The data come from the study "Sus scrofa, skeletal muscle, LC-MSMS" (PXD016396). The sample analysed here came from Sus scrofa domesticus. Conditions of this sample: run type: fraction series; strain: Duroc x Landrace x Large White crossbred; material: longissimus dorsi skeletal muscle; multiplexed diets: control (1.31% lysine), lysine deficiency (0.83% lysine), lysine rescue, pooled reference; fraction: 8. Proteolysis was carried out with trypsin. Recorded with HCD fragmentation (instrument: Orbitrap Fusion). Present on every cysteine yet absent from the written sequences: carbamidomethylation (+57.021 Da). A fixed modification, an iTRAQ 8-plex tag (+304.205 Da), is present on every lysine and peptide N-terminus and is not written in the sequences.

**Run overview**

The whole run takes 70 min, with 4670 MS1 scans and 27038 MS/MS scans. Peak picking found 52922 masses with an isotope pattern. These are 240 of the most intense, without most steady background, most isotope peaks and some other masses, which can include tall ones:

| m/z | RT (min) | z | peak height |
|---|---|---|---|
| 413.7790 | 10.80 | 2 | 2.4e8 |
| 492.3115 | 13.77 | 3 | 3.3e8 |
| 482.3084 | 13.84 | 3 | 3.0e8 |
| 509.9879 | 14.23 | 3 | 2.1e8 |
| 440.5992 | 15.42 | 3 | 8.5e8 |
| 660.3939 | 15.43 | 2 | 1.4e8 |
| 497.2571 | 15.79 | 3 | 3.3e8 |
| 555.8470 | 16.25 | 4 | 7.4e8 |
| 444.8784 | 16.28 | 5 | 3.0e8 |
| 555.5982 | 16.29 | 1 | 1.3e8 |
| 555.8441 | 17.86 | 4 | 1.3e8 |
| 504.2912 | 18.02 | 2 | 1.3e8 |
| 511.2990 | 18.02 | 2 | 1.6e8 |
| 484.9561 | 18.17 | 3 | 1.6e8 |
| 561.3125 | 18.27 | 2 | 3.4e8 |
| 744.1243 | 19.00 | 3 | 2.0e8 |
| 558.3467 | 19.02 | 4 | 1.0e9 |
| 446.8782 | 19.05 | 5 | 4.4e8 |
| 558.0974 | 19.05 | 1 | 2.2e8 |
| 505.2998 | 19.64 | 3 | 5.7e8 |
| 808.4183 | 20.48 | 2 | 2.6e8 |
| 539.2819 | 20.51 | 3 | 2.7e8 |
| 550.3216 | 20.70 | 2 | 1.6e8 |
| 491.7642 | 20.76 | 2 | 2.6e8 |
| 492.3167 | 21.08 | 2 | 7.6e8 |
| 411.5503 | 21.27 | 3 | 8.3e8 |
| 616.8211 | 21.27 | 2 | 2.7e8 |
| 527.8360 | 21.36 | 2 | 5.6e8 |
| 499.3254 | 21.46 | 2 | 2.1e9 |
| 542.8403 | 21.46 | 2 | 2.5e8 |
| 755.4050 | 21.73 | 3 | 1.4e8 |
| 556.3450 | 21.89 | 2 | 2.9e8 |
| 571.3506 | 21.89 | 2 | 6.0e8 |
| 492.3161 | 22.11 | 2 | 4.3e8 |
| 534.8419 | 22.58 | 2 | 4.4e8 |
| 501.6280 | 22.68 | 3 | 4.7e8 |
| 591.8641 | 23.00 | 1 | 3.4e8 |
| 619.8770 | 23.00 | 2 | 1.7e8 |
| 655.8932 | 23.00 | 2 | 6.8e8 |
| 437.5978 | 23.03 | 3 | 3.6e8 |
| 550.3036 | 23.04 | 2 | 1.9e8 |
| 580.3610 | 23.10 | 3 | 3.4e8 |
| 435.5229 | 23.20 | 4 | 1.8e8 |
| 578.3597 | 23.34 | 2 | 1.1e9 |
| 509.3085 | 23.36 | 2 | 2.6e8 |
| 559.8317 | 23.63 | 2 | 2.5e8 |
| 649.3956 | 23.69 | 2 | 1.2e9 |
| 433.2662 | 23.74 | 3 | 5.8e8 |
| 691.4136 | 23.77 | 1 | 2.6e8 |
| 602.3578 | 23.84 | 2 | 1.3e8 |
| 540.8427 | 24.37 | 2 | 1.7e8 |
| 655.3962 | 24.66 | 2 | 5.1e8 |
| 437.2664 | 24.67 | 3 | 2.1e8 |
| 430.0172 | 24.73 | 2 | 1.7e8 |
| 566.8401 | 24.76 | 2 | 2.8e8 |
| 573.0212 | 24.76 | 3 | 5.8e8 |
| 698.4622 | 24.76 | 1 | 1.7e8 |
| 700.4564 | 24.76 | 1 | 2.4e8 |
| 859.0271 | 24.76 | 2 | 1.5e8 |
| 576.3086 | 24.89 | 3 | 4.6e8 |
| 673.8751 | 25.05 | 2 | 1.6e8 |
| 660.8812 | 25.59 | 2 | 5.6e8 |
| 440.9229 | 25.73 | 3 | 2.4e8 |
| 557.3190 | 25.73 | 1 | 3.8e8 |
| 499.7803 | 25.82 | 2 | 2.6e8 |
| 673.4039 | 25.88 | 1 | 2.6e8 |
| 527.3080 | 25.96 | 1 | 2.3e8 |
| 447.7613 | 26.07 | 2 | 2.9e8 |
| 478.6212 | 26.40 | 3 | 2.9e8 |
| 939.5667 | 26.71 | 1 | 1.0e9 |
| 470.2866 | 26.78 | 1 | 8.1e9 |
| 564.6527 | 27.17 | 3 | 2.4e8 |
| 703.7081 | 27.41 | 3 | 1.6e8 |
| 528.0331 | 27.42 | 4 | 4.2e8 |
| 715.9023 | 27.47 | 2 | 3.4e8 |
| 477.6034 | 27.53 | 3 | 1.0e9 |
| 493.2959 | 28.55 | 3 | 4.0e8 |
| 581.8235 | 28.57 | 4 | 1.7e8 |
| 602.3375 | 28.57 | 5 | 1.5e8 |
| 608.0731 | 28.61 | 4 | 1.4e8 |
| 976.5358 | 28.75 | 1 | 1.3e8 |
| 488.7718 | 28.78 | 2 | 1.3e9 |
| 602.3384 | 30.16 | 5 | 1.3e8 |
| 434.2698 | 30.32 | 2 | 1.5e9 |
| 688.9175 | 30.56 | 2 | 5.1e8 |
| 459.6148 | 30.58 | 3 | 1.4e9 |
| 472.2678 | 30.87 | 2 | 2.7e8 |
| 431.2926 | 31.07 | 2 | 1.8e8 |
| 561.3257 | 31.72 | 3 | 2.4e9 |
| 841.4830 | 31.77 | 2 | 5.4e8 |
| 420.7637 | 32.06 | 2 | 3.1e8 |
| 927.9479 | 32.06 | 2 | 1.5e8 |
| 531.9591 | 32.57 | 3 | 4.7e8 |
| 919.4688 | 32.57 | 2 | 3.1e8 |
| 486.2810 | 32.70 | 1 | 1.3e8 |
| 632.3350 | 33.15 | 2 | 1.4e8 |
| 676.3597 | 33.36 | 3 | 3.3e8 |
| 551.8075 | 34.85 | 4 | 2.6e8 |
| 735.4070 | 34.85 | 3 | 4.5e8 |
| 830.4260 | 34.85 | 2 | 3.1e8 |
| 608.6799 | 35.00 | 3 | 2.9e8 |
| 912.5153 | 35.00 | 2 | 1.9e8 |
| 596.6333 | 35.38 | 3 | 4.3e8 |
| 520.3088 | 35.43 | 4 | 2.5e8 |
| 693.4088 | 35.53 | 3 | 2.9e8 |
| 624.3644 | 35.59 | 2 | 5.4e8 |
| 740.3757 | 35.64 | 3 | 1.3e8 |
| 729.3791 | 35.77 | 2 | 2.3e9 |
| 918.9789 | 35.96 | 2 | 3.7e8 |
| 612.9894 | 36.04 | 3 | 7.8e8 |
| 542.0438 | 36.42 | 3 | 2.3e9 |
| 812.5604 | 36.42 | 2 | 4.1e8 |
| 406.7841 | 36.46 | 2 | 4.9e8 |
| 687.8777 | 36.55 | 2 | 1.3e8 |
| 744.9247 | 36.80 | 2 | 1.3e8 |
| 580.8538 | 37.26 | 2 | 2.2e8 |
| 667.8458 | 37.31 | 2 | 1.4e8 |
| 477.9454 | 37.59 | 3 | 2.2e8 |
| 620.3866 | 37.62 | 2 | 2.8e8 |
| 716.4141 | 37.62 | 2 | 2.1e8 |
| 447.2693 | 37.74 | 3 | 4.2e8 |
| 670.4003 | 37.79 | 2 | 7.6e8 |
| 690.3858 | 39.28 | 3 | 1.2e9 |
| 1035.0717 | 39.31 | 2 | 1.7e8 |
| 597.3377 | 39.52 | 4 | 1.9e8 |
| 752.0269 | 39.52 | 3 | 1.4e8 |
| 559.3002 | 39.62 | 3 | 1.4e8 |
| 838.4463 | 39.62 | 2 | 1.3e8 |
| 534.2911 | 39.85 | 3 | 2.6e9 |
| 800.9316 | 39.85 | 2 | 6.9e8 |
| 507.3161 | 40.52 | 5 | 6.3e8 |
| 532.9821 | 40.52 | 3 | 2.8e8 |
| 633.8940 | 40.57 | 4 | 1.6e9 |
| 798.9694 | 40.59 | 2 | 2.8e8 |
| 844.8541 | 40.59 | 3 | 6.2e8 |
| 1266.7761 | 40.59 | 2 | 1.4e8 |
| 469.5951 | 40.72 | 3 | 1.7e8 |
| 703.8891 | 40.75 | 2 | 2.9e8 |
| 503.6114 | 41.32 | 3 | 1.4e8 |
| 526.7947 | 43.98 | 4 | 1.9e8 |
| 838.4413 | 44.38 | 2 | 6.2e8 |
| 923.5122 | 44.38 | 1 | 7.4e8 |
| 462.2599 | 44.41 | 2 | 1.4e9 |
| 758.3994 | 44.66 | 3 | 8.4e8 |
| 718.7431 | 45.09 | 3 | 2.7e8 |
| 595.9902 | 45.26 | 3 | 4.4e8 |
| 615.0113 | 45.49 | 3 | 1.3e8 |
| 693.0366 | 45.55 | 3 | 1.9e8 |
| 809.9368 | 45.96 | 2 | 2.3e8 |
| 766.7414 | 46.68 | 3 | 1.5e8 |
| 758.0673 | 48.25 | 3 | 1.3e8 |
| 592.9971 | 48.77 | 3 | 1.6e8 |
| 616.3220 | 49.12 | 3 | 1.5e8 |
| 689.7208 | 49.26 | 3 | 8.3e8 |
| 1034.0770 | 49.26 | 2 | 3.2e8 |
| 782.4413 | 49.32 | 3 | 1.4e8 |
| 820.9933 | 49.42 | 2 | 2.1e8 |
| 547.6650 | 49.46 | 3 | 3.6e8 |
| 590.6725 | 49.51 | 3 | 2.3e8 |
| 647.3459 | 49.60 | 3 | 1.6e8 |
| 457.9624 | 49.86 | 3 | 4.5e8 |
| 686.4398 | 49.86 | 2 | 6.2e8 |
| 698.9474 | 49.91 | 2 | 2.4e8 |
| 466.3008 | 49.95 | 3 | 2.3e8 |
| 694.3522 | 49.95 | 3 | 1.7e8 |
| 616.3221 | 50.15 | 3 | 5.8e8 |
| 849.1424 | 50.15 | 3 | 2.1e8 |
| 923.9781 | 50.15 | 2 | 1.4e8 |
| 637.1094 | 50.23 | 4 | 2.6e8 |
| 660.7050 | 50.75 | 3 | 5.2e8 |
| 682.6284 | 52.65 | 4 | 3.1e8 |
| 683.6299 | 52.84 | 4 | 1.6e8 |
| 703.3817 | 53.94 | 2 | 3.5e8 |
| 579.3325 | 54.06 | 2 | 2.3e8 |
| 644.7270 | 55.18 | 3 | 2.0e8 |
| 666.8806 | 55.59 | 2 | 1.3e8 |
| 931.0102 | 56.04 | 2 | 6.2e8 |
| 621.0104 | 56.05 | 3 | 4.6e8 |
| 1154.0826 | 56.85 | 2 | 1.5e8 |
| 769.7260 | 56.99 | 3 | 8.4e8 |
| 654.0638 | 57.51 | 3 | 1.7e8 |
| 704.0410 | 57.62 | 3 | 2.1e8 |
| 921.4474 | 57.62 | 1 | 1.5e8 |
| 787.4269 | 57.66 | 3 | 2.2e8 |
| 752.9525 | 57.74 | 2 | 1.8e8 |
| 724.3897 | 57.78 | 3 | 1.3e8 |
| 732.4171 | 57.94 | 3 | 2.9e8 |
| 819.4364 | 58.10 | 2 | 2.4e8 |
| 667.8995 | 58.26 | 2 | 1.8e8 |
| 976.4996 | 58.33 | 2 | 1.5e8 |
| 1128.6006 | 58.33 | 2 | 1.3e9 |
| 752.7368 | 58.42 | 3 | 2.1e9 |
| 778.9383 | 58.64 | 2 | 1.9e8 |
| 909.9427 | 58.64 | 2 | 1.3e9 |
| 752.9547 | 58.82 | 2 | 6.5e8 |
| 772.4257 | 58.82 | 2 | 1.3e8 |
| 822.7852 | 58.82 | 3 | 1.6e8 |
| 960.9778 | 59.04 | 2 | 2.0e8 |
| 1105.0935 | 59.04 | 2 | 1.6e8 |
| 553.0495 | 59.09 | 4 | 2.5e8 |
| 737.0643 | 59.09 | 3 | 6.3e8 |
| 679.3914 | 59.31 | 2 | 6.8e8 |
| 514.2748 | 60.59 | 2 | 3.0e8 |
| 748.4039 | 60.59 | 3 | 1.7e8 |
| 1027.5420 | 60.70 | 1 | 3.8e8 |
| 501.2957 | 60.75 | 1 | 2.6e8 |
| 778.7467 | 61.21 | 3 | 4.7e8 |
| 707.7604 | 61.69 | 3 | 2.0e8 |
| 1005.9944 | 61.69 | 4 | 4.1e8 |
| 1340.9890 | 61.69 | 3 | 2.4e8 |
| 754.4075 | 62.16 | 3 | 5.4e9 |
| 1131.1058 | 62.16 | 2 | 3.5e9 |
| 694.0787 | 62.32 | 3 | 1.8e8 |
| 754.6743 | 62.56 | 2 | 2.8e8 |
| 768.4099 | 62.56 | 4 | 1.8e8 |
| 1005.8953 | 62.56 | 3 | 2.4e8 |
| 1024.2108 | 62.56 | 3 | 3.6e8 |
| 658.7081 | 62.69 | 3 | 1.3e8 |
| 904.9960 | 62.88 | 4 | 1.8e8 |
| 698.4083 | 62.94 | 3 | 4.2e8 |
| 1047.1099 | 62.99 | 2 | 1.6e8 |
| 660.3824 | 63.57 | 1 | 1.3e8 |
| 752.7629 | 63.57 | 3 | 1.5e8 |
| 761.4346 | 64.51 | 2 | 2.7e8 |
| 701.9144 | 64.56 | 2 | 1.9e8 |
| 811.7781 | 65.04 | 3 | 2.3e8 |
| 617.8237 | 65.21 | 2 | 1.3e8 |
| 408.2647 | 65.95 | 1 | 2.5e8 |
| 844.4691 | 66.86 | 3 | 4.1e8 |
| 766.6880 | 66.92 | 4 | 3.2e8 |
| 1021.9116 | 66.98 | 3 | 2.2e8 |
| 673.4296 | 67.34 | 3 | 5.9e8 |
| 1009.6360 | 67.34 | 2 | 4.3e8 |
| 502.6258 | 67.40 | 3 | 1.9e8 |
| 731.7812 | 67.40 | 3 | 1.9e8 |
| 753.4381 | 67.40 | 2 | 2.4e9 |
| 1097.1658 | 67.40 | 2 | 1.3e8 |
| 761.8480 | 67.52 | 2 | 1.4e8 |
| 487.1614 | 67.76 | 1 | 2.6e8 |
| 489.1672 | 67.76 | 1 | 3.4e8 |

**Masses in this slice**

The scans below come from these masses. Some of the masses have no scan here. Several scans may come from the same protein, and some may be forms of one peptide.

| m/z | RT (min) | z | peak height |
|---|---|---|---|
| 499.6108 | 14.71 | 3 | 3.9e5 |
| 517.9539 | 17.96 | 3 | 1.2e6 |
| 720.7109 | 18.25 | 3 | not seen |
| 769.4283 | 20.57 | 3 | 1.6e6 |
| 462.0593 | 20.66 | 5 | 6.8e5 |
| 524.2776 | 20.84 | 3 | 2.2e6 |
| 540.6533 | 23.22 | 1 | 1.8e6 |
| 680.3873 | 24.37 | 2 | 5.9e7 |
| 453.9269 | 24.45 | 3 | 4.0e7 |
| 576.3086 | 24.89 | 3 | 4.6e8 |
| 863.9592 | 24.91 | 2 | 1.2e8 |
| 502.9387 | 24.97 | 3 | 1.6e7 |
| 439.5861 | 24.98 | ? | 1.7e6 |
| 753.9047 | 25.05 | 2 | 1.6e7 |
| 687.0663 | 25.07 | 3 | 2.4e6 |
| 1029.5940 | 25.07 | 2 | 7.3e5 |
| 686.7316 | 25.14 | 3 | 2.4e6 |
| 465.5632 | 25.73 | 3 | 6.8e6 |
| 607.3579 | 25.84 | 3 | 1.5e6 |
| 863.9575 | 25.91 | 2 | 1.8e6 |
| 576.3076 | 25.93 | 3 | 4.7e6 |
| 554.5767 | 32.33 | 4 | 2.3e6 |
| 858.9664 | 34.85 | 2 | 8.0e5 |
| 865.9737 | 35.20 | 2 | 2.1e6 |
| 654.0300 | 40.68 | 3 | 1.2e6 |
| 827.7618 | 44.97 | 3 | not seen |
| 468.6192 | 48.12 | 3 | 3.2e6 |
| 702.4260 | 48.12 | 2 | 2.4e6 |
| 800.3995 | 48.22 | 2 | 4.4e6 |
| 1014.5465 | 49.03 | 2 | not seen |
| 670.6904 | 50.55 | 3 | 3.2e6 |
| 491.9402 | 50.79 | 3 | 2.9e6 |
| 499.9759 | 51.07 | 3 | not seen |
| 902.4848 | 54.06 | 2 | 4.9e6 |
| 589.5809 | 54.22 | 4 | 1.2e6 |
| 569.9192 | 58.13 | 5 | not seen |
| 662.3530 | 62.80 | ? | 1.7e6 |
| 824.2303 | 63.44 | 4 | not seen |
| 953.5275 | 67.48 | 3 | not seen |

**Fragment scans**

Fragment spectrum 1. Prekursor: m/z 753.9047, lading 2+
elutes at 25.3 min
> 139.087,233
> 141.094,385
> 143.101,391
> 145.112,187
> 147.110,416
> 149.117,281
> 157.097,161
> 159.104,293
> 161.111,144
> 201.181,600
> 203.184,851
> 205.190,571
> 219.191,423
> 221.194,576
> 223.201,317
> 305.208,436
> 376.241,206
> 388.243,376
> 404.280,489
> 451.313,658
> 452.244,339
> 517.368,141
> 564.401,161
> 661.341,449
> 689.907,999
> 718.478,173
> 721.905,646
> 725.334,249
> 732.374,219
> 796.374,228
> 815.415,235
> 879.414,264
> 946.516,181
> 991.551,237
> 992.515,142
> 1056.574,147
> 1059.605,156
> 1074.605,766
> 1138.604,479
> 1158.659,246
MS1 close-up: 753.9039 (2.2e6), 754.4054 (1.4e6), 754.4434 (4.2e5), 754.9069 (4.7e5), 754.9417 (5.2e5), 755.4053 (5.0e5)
Ions assigned: 451.313 is y1 +K, 564.401 is y2 +L, 452.244 is b1 +M[Oxidation], 725.334 is b4 +SAD, 796.374 is b5 +A, 661.341 is b4-CH4SO, 732.374 is b5-CH4SO, 879.414 is b6-CH4SO, 721.905 is precursor-CH4SO 2+, 305.208 is whole tag
Hits: {"M[Oxidation]SADAM[Oxidation]LK": "90%"}

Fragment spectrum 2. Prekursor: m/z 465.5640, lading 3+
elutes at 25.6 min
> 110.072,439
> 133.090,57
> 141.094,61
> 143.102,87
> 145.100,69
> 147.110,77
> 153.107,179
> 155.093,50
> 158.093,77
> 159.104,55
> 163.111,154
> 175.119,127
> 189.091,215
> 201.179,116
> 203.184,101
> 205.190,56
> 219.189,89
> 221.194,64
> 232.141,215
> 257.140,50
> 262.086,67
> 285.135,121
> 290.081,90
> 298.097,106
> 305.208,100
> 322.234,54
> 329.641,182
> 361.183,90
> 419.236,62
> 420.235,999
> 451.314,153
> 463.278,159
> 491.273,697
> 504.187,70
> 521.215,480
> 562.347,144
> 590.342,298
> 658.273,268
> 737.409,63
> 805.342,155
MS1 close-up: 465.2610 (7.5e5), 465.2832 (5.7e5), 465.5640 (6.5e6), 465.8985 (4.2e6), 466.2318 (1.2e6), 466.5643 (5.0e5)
Ions assigned: 175.119 is y1 +R, 232.141 is y2 +G, 361.183 is y3 +E, 521.215 is y4 +C, 658.273 is y5 +H, 329.641 is y5 2+, 805.342 is y6 +F, 420.235 is b1 +D, 491.273 is b2 +A, 590.342 is b3 +V, 737.409 is b4 +F, 158.093 is y1-NH3, 504.187 is y4-NH3, 463.278 is a2, 562.347 is a3, 257.140 is internal FH-CO, 262.086 is internal CE-CO, 285.135 is internal FH, 290.081 is internal CE, 298.097 is internal HC, 110.072 is immonium H
Hits: {"DAVFHCEGR": "99%"}

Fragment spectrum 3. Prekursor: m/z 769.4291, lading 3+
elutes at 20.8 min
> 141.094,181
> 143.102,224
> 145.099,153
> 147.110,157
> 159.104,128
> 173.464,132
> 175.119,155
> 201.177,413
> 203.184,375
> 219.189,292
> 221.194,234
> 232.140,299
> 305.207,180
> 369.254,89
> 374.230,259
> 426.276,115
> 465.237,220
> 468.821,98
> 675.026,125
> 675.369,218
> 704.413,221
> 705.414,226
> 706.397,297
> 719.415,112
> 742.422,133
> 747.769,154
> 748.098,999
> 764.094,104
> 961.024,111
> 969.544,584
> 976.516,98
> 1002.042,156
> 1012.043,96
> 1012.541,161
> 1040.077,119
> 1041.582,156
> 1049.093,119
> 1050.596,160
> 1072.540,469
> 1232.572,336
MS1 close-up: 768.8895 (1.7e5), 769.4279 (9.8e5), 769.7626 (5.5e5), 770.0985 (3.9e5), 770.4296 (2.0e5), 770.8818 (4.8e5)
Ions assigned: 175.119 is y1 +R, 232.140 is y2 +G, 369.254 is b1 2+ +K, 426.276 is b2 2+ +N, 748.098 is precursor-CH4SO 3+
Hits: {"KNIEEKSGM[Oxidation]EGR": "90%"}

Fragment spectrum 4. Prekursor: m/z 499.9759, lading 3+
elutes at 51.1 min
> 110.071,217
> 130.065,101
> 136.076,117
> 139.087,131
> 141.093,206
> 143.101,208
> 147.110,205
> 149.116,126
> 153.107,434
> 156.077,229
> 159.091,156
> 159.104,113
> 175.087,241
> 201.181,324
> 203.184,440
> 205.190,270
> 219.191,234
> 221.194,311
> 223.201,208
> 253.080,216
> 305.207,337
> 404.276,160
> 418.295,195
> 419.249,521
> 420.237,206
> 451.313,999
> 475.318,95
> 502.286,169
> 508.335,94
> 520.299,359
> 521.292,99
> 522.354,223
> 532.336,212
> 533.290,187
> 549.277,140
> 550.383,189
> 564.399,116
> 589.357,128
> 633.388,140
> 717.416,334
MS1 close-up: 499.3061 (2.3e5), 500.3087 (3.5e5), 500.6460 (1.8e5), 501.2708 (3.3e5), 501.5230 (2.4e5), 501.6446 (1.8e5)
Ions assigned: no ion series assigned
Hits: unassigned

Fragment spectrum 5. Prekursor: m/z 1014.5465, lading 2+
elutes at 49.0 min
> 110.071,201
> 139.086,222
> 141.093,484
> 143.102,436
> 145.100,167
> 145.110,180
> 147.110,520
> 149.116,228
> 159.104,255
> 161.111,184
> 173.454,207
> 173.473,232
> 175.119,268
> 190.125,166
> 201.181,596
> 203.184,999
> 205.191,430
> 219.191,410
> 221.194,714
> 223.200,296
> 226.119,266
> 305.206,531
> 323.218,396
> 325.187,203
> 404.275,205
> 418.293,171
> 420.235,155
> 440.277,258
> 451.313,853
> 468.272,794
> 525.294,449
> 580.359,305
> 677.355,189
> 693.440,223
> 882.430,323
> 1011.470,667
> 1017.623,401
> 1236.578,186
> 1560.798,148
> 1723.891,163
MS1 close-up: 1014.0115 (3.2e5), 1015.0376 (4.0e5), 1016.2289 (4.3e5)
Ions assigned: 451.313 is y1 +K, 580.359 is y2 +E, 693.440 is y3 +I, 1017.623 is y6 +PQV, 1560.798 is y11, 468.272 is b1 +Y, 525.294 is b2 +G, 882.430 is b5 +PME, 1011.470 is b6 +E, 1236.578 is b8 +PQ, 440.277 is a1, 325.187 is internal PQV
Hits: {"YGPMEEPQVIEK": "99%"}

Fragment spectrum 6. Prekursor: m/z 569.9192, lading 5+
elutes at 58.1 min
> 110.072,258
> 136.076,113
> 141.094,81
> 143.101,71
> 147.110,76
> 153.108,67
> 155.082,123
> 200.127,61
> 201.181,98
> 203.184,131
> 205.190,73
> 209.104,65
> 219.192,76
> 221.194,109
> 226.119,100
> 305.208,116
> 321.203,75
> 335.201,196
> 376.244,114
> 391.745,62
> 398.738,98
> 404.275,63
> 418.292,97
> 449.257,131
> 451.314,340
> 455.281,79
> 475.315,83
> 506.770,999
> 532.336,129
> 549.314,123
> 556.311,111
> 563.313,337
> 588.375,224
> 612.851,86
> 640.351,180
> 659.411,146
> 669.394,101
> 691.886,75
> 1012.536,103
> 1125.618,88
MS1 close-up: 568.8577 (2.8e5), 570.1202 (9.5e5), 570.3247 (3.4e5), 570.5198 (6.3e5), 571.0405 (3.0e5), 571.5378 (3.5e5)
Ions assigned: 451.314 is y1 +K, 588.375 is y2 +H, 659.411 is y3 +A, 398.738 is y4 2+ +H, 455.281 is y5 2+ +L, 556.311 is y7 2+ +SD, 612.851 is y8 2+ +L, 691.886 is y10 2+ +SA, 376.244 is b1 +A, 475.315 is b2 +V, 532.336 is b3 +G, 669.394 is b4 +H, 335.201 is b4 2+, 391.745 is b5 2+ +L, 449.257 is b6 2+ +D, 1012.536 is b7 +D, 506.770 is b7 2+, 1125.618 is b8 +L, 563.313 is b8 2+, 640.351 is b10 2+ +PG, 155.082 is internal PG, 209.104 is internal HA, 226.119 is internal PGA, 110.072 is immonium H
Hits: {"AVGHLDDLPGALSALSDLHAHK": "99%"}

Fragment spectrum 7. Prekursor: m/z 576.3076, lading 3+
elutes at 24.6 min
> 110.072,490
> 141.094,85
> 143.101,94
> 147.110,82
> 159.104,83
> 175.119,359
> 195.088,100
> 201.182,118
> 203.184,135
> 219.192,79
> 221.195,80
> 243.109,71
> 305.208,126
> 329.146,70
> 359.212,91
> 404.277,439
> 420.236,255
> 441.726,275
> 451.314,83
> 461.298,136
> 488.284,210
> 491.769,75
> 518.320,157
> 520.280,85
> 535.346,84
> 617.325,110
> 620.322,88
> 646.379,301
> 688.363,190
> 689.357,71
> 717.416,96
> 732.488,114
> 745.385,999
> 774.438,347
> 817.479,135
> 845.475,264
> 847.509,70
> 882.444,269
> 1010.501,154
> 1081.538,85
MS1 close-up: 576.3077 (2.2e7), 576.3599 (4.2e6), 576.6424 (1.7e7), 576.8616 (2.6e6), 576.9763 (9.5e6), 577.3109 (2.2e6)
Ions assigned: 175.119 is y1 +R, 488.284 is y4 +ALE, 617.325 is y5 +E, 688.363 is y6 +A, 745.385 is y7 +G, 882.444 is y8 +H, 441.726 is y8 2+, 1010.501 is y10 +GA, 1081.538 is y11 +A, 404.277 is b1 +V, 461.298 is b2 +G, 518.320 is b3 +G, 646.379 is b4 +Q, 717.416 is b5 +A, 774.438 is b6 +G, 845.475 is b7 +A, 491.769 is b8 2+ +H, 520.280 is b9 2+ +G, 620.322 is b11 2+ +AE, 817.479 is a7, 195.088 is internal HG, 243.109 is internal GGQ, 329.146 is internal GAEA, 110.072 is immonium H
Hits: {"VGGQAGAHGAEALER": "99%"}

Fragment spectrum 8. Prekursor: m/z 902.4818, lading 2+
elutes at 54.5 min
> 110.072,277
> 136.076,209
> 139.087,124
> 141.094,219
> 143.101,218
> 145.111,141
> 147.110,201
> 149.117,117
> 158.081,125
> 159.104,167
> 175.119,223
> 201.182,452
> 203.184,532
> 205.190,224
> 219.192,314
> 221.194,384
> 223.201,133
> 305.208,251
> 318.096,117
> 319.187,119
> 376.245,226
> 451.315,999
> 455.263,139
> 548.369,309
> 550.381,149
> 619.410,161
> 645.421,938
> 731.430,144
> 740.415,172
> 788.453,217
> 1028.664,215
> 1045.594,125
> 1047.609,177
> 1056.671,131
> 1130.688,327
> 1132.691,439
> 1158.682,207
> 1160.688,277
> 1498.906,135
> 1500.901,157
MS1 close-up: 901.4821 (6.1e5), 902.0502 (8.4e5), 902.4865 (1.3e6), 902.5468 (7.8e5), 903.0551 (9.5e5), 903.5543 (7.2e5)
Ions assigned: no ion series assigned
Hits: unknown

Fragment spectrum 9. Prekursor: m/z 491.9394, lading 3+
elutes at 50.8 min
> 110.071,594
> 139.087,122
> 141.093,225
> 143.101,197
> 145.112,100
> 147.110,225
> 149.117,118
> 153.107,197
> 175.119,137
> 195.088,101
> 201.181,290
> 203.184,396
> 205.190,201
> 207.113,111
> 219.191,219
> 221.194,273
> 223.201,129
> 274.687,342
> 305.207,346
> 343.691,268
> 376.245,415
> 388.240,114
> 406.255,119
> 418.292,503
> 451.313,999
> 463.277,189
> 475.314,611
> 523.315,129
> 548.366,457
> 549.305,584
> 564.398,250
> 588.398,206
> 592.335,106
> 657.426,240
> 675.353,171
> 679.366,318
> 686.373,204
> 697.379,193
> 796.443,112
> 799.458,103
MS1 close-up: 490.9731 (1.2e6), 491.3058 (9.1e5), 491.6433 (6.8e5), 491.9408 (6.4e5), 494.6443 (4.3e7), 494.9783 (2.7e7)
Ions assigned: 175.119 is y1 +R, 549.305 is y5, 686.373 is y6 +H, 343.691 is y6 2+, 799.458 is y7 +L, 406.255 is b1 +T, 463.277 is b2 +G, 675.353 is b4 +PN[Deamidated], 110.071 is immonium H
Hits: {"TGPN[Deamidated]LHGLFGR": "95%"}

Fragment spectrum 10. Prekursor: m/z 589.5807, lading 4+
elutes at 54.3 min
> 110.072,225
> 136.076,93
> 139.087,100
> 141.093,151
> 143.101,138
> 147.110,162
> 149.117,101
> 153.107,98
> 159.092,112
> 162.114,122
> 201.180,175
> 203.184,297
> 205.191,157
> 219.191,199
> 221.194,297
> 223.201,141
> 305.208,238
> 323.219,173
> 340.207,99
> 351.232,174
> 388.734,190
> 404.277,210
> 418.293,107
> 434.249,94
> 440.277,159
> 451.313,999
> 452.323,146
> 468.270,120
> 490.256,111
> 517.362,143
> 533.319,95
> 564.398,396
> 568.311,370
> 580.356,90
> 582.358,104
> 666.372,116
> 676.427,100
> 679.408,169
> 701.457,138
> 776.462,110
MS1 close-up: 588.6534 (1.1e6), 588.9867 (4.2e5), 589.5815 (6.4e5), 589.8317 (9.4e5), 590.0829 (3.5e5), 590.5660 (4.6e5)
Ions assigned: no ion series assigned
Hits: not identified

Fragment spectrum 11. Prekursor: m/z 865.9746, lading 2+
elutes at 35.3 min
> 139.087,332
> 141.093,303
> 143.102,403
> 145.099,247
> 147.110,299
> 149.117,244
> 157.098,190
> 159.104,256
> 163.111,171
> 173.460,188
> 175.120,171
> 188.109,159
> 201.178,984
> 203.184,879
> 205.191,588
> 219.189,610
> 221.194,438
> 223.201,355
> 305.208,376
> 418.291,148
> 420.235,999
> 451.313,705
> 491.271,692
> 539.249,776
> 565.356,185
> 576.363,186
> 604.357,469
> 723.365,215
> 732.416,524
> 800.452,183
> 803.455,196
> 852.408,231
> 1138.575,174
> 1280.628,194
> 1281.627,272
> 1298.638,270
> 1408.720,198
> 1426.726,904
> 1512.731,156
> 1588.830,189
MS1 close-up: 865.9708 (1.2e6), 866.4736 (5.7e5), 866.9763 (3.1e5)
Ions assigned: 451.313 is y1 +K, 800.452 is y4 +GYE, 420.235 is b1 +D, 491.271 is b2 +A, 604.357 is b3 +L, 732.416 is b4 +Q, 803.455 is b5 +A, 1280.628 is b9, 576.363 is a3, 305.208 is whole tag, 1281.627 is b9 13C
Hits: {"DALQAQGYEK": "99%"}

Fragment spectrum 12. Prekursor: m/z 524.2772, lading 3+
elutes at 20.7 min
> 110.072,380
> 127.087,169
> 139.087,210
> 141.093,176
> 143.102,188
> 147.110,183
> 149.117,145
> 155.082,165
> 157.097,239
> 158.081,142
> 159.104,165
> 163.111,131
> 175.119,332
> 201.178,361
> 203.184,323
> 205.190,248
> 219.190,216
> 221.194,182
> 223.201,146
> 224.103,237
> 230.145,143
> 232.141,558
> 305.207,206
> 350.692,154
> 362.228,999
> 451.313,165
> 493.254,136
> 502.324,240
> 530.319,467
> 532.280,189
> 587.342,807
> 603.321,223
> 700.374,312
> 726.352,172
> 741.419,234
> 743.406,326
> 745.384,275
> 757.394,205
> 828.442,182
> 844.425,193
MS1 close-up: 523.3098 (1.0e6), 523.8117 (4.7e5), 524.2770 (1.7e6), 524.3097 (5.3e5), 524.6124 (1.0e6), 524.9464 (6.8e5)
Ions assigned: no ion series assigned
Hits: no confident match

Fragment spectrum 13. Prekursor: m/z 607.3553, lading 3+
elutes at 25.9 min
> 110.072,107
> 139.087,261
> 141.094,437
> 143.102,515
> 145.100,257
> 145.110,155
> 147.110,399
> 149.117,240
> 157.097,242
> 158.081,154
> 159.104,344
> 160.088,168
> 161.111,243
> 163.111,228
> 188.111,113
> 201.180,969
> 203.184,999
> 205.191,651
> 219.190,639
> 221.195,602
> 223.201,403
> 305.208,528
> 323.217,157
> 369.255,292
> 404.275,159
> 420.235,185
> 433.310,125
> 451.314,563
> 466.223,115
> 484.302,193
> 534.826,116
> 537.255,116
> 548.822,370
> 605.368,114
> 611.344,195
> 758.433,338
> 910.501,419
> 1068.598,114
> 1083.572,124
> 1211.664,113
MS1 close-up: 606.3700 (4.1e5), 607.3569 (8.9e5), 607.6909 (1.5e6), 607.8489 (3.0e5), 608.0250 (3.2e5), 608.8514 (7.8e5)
Ions assigned: 451.314 is y1 +K, 611.344 is y2 +C, 1083.572 is y6, 369.255 is b1 2+ +K, 484.302 is b3 2+ +TE, 548.822 is b4 2+ +E, 605.368 is b5 2+ +L, 305.208 is whole tag
Hits: {"KTEELCK": "90%"}

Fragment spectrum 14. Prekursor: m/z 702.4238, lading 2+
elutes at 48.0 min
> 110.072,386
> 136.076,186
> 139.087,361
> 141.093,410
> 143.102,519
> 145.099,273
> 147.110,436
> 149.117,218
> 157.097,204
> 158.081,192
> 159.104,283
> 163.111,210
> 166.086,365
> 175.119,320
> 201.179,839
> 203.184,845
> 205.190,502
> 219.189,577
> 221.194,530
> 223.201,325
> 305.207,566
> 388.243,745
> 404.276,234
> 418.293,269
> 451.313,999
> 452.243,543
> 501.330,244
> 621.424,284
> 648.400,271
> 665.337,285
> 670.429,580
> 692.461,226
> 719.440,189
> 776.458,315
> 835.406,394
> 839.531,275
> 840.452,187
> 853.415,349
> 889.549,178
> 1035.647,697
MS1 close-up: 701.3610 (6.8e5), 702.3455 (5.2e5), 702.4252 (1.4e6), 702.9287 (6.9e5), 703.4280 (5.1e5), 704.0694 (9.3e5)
Ions assigned: 451.313 is y1 +K, 621.424 is y3 +GI, 692.461 is y4 +A, 839.531 is y5 +F, 452.243 is b1 +M[Oxidation], 840.452 is b5, 501.330 is b2-CH4SO, 648.400 is b3-CH4SO, 719.440 is b4-CH4SO, 776.458 is b5-CH4SO, 670.429 is precursor-CH4SO 2+
Hits: {"M[Oxidation]IFAGIK": "99%"}

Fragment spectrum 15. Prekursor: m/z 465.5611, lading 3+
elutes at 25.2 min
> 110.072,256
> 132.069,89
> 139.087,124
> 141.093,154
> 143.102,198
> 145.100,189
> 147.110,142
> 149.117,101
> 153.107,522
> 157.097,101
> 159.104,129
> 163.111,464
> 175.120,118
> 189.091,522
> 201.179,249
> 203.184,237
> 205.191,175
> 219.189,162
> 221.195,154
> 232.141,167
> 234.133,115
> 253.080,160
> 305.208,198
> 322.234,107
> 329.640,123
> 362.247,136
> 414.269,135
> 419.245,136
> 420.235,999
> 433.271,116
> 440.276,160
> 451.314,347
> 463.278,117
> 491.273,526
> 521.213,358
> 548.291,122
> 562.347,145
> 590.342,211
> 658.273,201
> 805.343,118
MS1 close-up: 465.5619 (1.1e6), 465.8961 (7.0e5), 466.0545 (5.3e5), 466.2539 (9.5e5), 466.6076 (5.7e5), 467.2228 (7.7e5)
The same precursor as scan 2 and at about the same time. The peaks in common include that scan's b2, b3, y1, y2, y4, y5, y5 2+ and y6.
Ions assigned: 175.120 is y1 +R, 232.141 is y2 +G, 521.213 is y4 +CE, 658.273 is y5 +H, 329.640 is y5 2+, 805.343 is y6 +F, 420.235 is b1 +D, 491.273 is b2 +A, 590.342 is b3 +V, 463.278 is a2, 562.347 is a3, 110.072 is immonium H
Hits: {"DAVFHCEGR": "99%"}

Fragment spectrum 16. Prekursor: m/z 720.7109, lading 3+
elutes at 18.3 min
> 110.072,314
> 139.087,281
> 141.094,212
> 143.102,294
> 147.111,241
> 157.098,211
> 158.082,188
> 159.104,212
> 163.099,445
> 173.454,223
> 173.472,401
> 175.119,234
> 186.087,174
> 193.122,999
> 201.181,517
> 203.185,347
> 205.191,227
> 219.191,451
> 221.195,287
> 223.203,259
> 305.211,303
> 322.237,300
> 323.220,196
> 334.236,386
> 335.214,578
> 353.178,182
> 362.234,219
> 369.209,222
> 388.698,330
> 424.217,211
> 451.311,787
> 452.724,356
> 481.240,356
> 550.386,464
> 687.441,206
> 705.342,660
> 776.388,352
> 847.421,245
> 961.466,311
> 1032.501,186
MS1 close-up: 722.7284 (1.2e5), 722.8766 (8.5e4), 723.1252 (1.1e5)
Ions assigned: 550.386 is y2 +VK, 687.441 is y3 +H, 362.234 is b1 +G, 705.342 is b6, 776.388 is b7 +A, 847.421 is b8 +A, 961.466 is b10 +GG, 1032.501 is b11 +A, 334.236 is a1, 186.087 is internal AGG, 110.072 is immonium H, 305.211 is whole tag
Hits: {"GGGGGDAAGGAAGAQNHVK": "99%"}

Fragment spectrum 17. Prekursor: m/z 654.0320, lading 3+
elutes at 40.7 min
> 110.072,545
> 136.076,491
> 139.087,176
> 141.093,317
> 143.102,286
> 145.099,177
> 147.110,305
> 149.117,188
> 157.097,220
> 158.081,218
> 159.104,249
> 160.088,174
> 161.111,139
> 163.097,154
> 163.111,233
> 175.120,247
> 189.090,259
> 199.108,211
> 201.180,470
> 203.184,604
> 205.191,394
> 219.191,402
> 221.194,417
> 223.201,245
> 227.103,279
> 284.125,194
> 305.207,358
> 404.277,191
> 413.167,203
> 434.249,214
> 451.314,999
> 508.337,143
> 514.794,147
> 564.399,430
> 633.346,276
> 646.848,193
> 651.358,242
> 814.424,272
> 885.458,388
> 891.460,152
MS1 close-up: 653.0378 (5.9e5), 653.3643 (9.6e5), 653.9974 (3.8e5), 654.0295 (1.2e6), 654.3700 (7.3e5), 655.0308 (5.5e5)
Ions assigned: 451.314 is y1 +K, 508.337 is y2 +G, 434.249 is b1 +E, 891.460 is b6, 110.072 is immonium H
Hits: {"ETLADGLPVHDGK": "25%", "GLLSEGRQRNAEAVR": "5%"}

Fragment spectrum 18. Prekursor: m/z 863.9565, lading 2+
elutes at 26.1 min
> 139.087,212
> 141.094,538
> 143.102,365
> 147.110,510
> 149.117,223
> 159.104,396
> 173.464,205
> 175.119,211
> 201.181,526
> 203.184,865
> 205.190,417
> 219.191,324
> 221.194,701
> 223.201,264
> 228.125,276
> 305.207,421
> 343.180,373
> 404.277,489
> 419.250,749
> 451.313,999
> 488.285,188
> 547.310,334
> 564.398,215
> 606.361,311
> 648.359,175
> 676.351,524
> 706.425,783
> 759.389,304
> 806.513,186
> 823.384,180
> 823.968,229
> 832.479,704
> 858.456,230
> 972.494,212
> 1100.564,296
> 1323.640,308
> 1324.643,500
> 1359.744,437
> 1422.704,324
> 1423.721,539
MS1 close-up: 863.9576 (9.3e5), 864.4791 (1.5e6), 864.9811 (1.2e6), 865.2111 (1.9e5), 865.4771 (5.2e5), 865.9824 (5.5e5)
The same neutral mass as scan 7, at another charge, but 2 min later. The peaks in common include that scan's b1, y1 and y4.
Ions assigned: 175.119 is y1 +R, 488.285 is y4 +ALE, 1323.640 is y14, 404.277 is b1 +V, 1324.643 is y14 13C
Hits: {"VGGQAGAHGAEALER": "60%"}

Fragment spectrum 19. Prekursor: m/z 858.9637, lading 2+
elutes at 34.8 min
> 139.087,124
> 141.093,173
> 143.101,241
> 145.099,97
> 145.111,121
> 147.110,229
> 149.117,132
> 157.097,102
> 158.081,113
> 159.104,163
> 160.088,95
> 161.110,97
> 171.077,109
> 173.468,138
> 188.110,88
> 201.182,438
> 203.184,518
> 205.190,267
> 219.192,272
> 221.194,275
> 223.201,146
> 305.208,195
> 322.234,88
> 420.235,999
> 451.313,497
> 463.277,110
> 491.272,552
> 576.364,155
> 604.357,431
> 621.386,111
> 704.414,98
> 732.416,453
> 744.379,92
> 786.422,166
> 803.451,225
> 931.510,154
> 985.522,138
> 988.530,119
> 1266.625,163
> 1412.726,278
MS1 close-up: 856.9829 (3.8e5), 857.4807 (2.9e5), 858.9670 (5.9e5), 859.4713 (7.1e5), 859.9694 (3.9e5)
Ions assigned: 451.313 is y1 +K, 786.422 is y4 +GYD, 985.522 is y6 +AQ, 420.235 is b1 +D, 491.272 is b2 +A, 604.357 is b3 +L, 732.416 is b4 +Q, 803.451 is b5 +A, 931.510 is b6 +Q, 988.530 is b7 +G, 1266.625 is b9 +YD, 463.277 is a2, 576.364 is a3
Hits: {"DALQAQGYDK": "99%"}

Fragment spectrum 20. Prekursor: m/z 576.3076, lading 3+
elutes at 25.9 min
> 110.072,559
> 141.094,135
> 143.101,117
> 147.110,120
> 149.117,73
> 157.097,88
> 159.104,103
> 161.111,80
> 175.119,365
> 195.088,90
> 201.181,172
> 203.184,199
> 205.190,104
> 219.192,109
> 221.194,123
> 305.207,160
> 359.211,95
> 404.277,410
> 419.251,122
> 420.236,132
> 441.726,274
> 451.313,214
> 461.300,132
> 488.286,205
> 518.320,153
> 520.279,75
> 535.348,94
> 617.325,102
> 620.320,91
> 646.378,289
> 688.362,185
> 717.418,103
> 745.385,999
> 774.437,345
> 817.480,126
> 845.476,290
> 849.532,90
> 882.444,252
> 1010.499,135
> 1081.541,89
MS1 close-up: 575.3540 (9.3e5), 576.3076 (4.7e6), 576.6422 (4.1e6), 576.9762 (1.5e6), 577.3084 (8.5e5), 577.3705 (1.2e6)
The same precursor as scan 7. Shared peaks include scan 7's y4, y5, y6, y7, y8, y8 2+, y10 and y11.
Ions assigned: 175.119 is y1 +R, 488.286 is y4 +ALE, 617.325 is y5 +E, 688.362 is y6 +A, 745.385 is y7 +G, 882.444 is y8 +H, 441.726 is y8 2+, 1010.499 is y10 +GA, 1081.541 is y11 +A, 404.277 is b1 +V, 461.300 is b2 +G, 518.320 is b3 +G, 646.378 is b4 +Q, 717.418 is b5 +A, 774.437 is b6 +G, 845.476 is b7 +A, 520.279 is b9 2+ +HG, 620.320 is b11 2+ +AE, 817.480 is a7, 195.088 is internal HG, 110.072 is immonium H
Hits: {"VGGQAGAHGAEALER": "99%"}

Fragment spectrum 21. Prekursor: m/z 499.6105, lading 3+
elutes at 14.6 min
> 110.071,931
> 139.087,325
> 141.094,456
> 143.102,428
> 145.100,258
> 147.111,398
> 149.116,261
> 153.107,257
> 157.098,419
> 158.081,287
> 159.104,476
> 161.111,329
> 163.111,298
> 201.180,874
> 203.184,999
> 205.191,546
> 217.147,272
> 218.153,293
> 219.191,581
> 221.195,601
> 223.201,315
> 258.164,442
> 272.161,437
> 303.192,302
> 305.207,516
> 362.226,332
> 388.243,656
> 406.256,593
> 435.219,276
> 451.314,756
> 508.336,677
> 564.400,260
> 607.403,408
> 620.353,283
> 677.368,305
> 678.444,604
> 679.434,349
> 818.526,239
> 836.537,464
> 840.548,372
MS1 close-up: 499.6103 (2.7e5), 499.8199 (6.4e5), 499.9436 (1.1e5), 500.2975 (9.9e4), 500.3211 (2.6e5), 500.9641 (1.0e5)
Ions assigned: 451.314 is y1 +K, 564.400 is y2 +L, 679.434 is y3 +D, 406.256 is b1 +T, 272.161 is b2 2+ +H, 110.071 is immonium H
Hits: {"THM[Oxidation]QDLK": "98%"}

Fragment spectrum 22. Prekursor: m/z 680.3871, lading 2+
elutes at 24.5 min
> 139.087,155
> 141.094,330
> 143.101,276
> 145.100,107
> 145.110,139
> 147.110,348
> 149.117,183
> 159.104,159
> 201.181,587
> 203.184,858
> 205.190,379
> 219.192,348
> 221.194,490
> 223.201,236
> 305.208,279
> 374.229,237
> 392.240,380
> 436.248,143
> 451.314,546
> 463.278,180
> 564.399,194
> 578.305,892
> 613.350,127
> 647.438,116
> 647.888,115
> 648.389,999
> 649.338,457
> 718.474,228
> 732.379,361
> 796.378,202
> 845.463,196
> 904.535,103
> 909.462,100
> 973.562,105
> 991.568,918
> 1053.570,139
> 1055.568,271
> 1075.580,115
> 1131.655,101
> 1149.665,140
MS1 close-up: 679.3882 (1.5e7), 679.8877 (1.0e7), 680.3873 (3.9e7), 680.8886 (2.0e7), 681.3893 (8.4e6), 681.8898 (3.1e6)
Against scan 1, this peptide measures about 147.04 Da lighter. Recurring here: scan 1's y1 and y2. Moved by the same mass: that scan's b4 to 578.305 (b3 here), b5 to 649.338 (b4 here).
Ions assigned: 451.314 is y1 +K, 564.399 is y2 +L, 392.240 is b1 +S, 463.278 is b2 +A, 578.305 is b3 +D, 649.338 is b4 +A, 796.378 is b5 +M[Oxidation], 909.462 is b6 +L, 647.438 is y3-CH4SO, 718.474 is y4-CH4SO, 904.535 is y6-CH4SO, 732.379 is b5-CH4SO, 845.463 is b6-CH4SO, 648.389 is precursor-CH4SO 2+, 305.208 is whole tag
Hits: {"SADAM[Oxidation]LK": "99%"}

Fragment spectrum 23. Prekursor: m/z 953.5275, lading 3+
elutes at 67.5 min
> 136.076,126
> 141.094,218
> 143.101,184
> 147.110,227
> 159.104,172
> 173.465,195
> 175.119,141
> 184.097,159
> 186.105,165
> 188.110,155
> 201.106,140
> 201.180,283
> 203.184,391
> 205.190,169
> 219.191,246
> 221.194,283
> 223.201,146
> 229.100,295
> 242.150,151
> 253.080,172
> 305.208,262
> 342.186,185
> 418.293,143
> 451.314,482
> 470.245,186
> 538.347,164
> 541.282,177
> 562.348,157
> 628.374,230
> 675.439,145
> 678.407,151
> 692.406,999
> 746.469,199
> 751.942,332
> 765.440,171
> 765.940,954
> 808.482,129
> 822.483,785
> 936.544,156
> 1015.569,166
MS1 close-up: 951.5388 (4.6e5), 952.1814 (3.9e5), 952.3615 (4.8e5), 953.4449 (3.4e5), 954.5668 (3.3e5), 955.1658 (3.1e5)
Ions assigned: 451.314 is y1 +K, 538.347 is y2 +S, 562.348 is b3 +SGI, 675.439 is b4 +L, 746.469 is b5 +A, 1015.569 is b8-H2O
Hits: {"SGILAAESIFNQLTSENLQSK": "90%"}

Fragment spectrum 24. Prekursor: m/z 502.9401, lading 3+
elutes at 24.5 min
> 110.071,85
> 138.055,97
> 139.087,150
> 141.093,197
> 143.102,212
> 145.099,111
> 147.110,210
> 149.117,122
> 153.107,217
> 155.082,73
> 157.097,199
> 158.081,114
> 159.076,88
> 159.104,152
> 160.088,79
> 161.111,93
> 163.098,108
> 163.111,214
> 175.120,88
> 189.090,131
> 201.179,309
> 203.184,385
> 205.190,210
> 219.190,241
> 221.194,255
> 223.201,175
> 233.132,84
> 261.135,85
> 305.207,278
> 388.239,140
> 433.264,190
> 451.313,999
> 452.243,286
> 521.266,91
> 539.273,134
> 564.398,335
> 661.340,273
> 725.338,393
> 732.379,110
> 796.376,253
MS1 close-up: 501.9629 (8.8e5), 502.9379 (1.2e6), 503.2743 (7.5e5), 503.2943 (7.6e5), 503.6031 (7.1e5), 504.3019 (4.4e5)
The same neutral mass as scan 1, in a different charge state. Shared peaks include scan 1's b1, b4, b5, y1 and y2.
Ions assigned: 451.313 is y1 +K, 564.398 is y2 +L, 452.243 is b1 +M[Oxidation], 539.273 is b2 +S, 725.338 is b4 +AD, 796.376 is b5 +A, 521.266 is b2-H2O, 661.340 is b4-CH4SO, 732.379 is b5-CH4SO, 305.207 is whole tag
Hits: {"M[Oxidation]SADAM[Oxidation]LK": "99%"}

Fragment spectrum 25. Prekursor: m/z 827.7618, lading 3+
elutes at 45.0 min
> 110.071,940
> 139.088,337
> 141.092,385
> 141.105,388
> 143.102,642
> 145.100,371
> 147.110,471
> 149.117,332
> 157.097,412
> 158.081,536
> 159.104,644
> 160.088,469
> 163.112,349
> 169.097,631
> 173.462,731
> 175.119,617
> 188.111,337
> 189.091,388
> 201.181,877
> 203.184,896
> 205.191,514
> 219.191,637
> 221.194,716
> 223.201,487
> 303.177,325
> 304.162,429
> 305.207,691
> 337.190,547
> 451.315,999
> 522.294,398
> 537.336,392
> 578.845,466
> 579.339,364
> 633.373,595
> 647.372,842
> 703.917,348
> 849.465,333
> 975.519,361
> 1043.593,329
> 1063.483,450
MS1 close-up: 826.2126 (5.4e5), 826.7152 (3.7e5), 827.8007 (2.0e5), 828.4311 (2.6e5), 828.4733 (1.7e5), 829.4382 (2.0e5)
Ions assigned: no ion series assigned
Hits: no reliable match

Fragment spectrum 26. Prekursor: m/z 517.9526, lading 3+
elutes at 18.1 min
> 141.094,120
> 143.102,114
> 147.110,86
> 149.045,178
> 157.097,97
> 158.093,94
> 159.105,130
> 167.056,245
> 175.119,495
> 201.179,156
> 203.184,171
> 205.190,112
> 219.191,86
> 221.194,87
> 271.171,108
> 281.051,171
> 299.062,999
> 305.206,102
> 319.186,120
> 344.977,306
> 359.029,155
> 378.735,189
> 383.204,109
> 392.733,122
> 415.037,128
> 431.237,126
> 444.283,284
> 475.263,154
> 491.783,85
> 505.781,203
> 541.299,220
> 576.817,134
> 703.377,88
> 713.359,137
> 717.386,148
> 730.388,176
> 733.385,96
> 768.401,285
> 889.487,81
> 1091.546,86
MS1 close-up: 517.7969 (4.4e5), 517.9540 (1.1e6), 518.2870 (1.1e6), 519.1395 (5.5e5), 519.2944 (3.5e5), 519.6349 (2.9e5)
Ions assigned: 175.119 is y1 +R, 768.401 is y7, 1091.546 is y10 +PPE, 392.733 is b4 2+, 505.781 is b6 2+ +PE, 541.299 is b7 2+ +A, 576.817 is b8 2+ +A, 158.093 is y1-NH3, 383.204 is y3-NH3, 271.171 is b2-NH3 2+
Hits: {"RPPEPEAAPQR": "99%"}

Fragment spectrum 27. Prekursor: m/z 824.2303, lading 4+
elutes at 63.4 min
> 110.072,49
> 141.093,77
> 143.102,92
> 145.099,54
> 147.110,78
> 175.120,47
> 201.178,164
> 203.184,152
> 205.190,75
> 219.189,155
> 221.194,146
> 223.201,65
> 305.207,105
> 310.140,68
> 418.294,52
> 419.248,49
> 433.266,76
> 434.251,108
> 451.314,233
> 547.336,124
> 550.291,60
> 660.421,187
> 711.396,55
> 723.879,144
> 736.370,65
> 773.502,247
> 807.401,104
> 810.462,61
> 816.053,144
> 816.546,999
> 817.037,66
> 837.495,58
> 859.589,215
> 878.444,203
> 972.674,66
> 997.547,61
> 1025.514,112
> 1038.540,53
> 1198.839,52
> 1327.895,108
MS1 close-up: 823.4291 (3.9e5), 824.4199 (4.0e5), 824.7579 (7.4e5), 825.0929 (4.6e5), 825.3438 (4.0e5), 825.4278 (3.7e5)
Ions assigned: 175.120 is y1 +R, 810.462 is y12 2+, 433.266 is b1 +Q, 837.495 is b9 2+, 110.072 is immonium H
Hits: {"QHLKSVMLQIAATELEKEVGR with an M+1 precursor": "55%"}

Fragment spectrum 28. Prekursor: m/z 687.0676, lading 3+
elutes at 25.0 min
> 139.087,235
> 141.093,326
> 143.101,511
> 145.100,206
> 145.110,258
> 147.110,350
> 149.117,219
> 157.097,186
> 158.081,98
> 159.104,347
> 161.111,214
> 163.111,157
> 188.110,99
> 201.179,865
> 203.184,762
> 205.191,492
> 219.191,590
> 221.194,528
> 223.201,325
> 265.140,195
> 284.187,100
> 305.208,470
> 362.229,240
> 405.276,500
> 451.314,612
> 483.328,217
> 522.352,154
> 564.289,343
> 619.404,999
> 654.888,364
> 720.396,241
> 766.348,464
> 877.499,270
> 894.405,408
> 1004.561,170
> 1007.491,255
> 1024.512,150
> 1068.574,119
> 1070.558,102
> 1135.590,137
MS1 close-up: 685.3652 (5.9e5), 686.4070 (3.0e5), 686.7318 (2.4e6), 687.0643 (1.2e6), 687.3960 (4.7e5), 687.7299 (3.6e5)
Ions assigned: 451.314 is y1 +K, 522.352 is y2 +A, 619.404 is y3 +P, 362.229 is b1 +G, 564.289 is b3 +SD, 766.348 is b5 +SD, 894.405 is b6 +Q, 1007.491 is b7 +L, 720.396 is b8 2+ +K, 305.208 is whole tag
Hits: {"GSDSDQLKPAK with an M+1 precursor": "99%"}

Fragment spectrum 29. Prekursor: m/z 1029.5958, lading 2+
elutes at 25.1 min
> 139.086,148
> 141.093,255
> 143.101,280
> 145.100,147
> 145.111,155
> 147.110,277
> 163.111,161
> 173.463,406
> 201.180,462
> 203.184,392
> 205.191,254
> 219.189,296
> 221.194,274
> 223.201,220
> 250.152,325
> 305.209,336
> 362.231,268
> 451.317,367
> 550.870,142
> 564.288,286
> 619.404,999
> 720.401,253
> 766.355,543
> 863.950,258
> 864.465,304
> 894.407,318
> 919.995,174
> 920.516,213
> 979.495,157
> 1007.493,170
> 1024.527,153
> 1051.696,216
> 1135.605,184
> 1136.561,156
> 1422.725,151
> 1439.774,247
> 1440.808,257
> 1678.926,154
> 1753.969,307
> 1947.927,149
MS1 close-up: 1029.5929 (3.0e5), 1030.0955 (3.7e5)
Ions assigned: 451.317 is y1 +K, 619.404 is y3 +PA, 1051.696 is y4 +K, 362.231 is b1 +G, 564.288 is b3 +SD, 766.355 is b5 +SD, 894.407 is b6 +Q, 1007.493 is b7 +L, 1439.774 is b8 +K, 720.401 is b8 2+, 1678.926 is y10-H2O, 979.495 is a7, 305.209 is whole tag
Hits: {"GSDSDQLKPAK": "99%"}

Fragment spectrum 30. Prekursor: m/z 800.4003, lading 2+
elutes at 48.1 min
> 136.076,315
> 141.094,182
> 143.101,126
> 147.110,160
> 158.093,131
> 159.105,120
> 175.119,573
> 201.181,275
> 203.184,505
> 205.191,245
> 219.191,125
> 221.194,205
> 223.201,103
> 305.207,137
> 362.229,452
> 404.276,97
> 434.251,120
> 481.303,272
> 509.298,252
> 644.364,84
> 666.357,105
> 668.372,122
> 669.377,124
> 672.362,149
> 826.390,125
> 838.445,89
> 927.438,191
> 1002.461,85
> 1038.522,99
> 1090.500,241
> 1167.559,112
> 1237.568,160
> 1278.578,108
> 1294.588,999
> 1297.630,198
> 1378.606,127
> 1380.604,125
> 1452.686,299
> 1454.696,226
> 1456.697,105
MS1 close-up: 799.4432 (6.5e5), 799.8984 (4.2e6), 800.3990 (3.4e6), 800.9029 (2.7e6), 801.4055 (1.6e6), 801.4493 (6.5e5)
Ions assigned: 175.119 is y1 +R, 666.357 is y5, 826.390 is y6 +C, 927.438 is y7 +T, 1090.500 is y8 +Y, 1237.568 is y9 +F, 509.298 is b2 +GF, 672.362 is b3 +Y, 158.093 is y1-NH3, 1002.461 is b6-H2O, 481.303 is a2, 644.364 is a3, 136.076 is immonium Y
Hits: {"GFYTCSYQLR with an M+1 precursor": "99%"}

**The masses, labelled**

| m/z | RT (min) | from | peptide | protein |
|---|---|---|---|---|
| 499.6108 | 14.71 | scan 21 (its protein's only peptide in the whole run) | THM[Oxidation]QDLK | SEPTIN4 (rests on one peptide) |
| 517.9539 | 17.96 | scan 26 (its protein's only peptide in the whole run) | RPPEPEAAPQR | FBLN2 (rests on one peptide) |
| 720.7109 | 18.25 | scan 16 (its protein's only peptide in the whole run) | GGGGGDAAGGAAGAQNHVK | MOB2 (rests on one peptide) |
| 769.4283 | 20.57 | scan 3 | KNIEEKSGM[Oxidation]EGR | TNNI2 |
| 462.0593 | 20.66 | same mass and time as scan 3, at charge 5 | KNIEEKSGM[Oxidation]EGR | TNNI2 |
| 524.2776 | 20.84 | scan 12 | unassigned | - |
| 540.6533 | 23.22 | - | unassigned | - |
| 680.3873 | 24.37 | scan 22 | SADAM[Oxidation]LK | TNNI2 |
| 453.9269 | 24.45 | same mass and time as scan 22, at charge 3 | SADAM[Oxidation]LK | TNNI2 |
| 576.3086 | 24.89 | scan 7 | VGGQAGAHGAEALER | HBA (or a close relative) |
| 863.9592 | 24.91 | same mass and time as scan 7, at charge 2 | VGGQAGAHGAEALER | HBA (or a close relative) |
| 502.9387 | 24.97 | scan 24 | M[Oxidation]SADAM[Oxidation]LK | TNNI2 |
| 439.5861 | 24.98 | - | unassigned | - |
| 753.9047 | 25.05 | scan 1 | M[Oxidation]SADAM[Oxidation]LK | TNNI2 |
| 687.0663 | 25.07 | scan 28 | GSDSDQLKPAK with an M+1 precursor | Electron transfer flavoprotein-ubiquinone oxidoreductase (A0A8D0UE57) |
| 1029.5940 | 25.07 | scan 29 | GSDSDQLKPAK | Electron transfer flavoprotein-ubiquinone oxidoreductase (A0A8D0UE57) |
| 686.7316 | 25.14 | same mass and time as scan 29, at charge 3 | GSDSDQLKPAK | Electron transfer flavoprotein-ubiquinone oxidoreductase (A0A8D0UE57) |
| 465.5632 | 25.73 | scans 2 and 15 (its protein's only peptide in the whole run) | DAVFHCEGR | Alpha-1-B glycoprotein (A0A8D1N1G2) (rests on one peptide) |
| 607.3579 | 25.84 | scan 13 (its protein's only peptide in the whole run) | KTEELCK | Carnitine O-palmitoyltransferase 2, mitochondrial (A0A8D1I9E8) (rests on one peptide) |
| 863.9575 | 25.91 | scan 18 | VGGQAGAHGAEALER (uncertain) | HBA (or a close relative), if the peptide is right |
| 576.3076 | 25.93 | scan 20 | VGGQAGAHGAEALER | HBA (or a close relative) |
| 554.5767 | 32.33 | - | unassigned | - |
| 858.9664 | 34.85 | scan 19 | DALQAQGYDK | a variant or close relative of CFB |
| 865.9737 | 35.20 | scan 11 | DALQAQGYEK | CFB |
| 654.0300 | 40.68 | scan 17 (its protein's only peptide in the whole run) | ETLADGLPVHDGK (only a guess) | HMOX2, if the peptide is right (rests on one peptide) |
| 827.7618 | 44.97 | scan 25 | unassigned | - |
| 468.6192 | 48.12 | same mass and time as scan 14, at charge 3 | M[Oxidation]IFAGIK | CYCS |
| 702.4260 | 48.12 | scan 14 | M[Oxidation]IFAGIK | CYCS |
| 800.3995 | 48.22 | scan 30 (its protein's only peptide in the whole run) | GFYTCSYQLR with an M+1 precursor | Alpha-1-B glycoprotein (A0A8D1N1G2) (rests on one peptide) |
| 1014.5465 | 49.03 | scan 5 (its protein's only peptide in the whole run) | YGPMEEPQVIEK | GPX4 (rests on one peptide) |
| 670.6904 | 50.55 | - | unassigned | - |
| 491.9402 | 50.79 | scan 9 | TGPN[Deamidated]LHGLFGR | CYCS |
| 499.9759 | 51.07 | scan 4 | unassigned | - |
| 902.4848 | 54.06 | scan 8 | unassigned | - |
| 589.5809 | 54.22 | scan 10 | unassigned | - |
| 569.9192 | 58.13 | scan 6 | AVGHLDDLPGALSALSDLHAHK | HBA (or a close relative) |
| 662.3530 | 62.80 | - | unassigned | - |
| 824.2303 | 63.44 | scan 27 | QHLKSVMLQIAATELEKEVGR with an M+1 precursor (uncertain) | TNNI2, if the peptide is right |
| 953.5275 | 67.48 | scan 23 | SGILAAESIFNQLTSENLQSK | Electron transfer flavoprotein-ubiquinone oxidoreductase (A0A8D0UE57) |

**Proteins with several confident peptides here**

- Scans 1, 3, 22 and 24: 3 peptides of Troponin I, cardiac muscle (TNNI2, Q4JH15). These scans cover residues 117-124 and 163-174 of its 182 residues. Scan 27 may belong here too.
- Scans 2, 15 and 30: 2 peptides of Alpha-1-B glycoprotein (A0A8D1N1G2). These scans cover residues 289-298 and 437-445 of its 511 residues.
- Scans 6, 7 and 20: 2 peptides of Hemoglobin subunit alpha (HBA, P01965). These scans cover residues 17-31 and 69-90 of its 141 residues. Scan 18 may belong here too.
- Scans 9 and 14: 2 peptides of Cytochrome c (CYCS, P62895). These scans cover residues 29-39 and 81-87 of its 105 residues.
- Scans 11 and 19: 2 peptides of Complement factor B (CFB, Q03710) or of its close relatives.
- Scans 23, 28 and 29: 2 peptides of Electron transfer flavoprotein-ubiquinone oxidoreductase (A0A8D0UE57). These scans cover residues 404-424 and 488-498 of its 584 residues.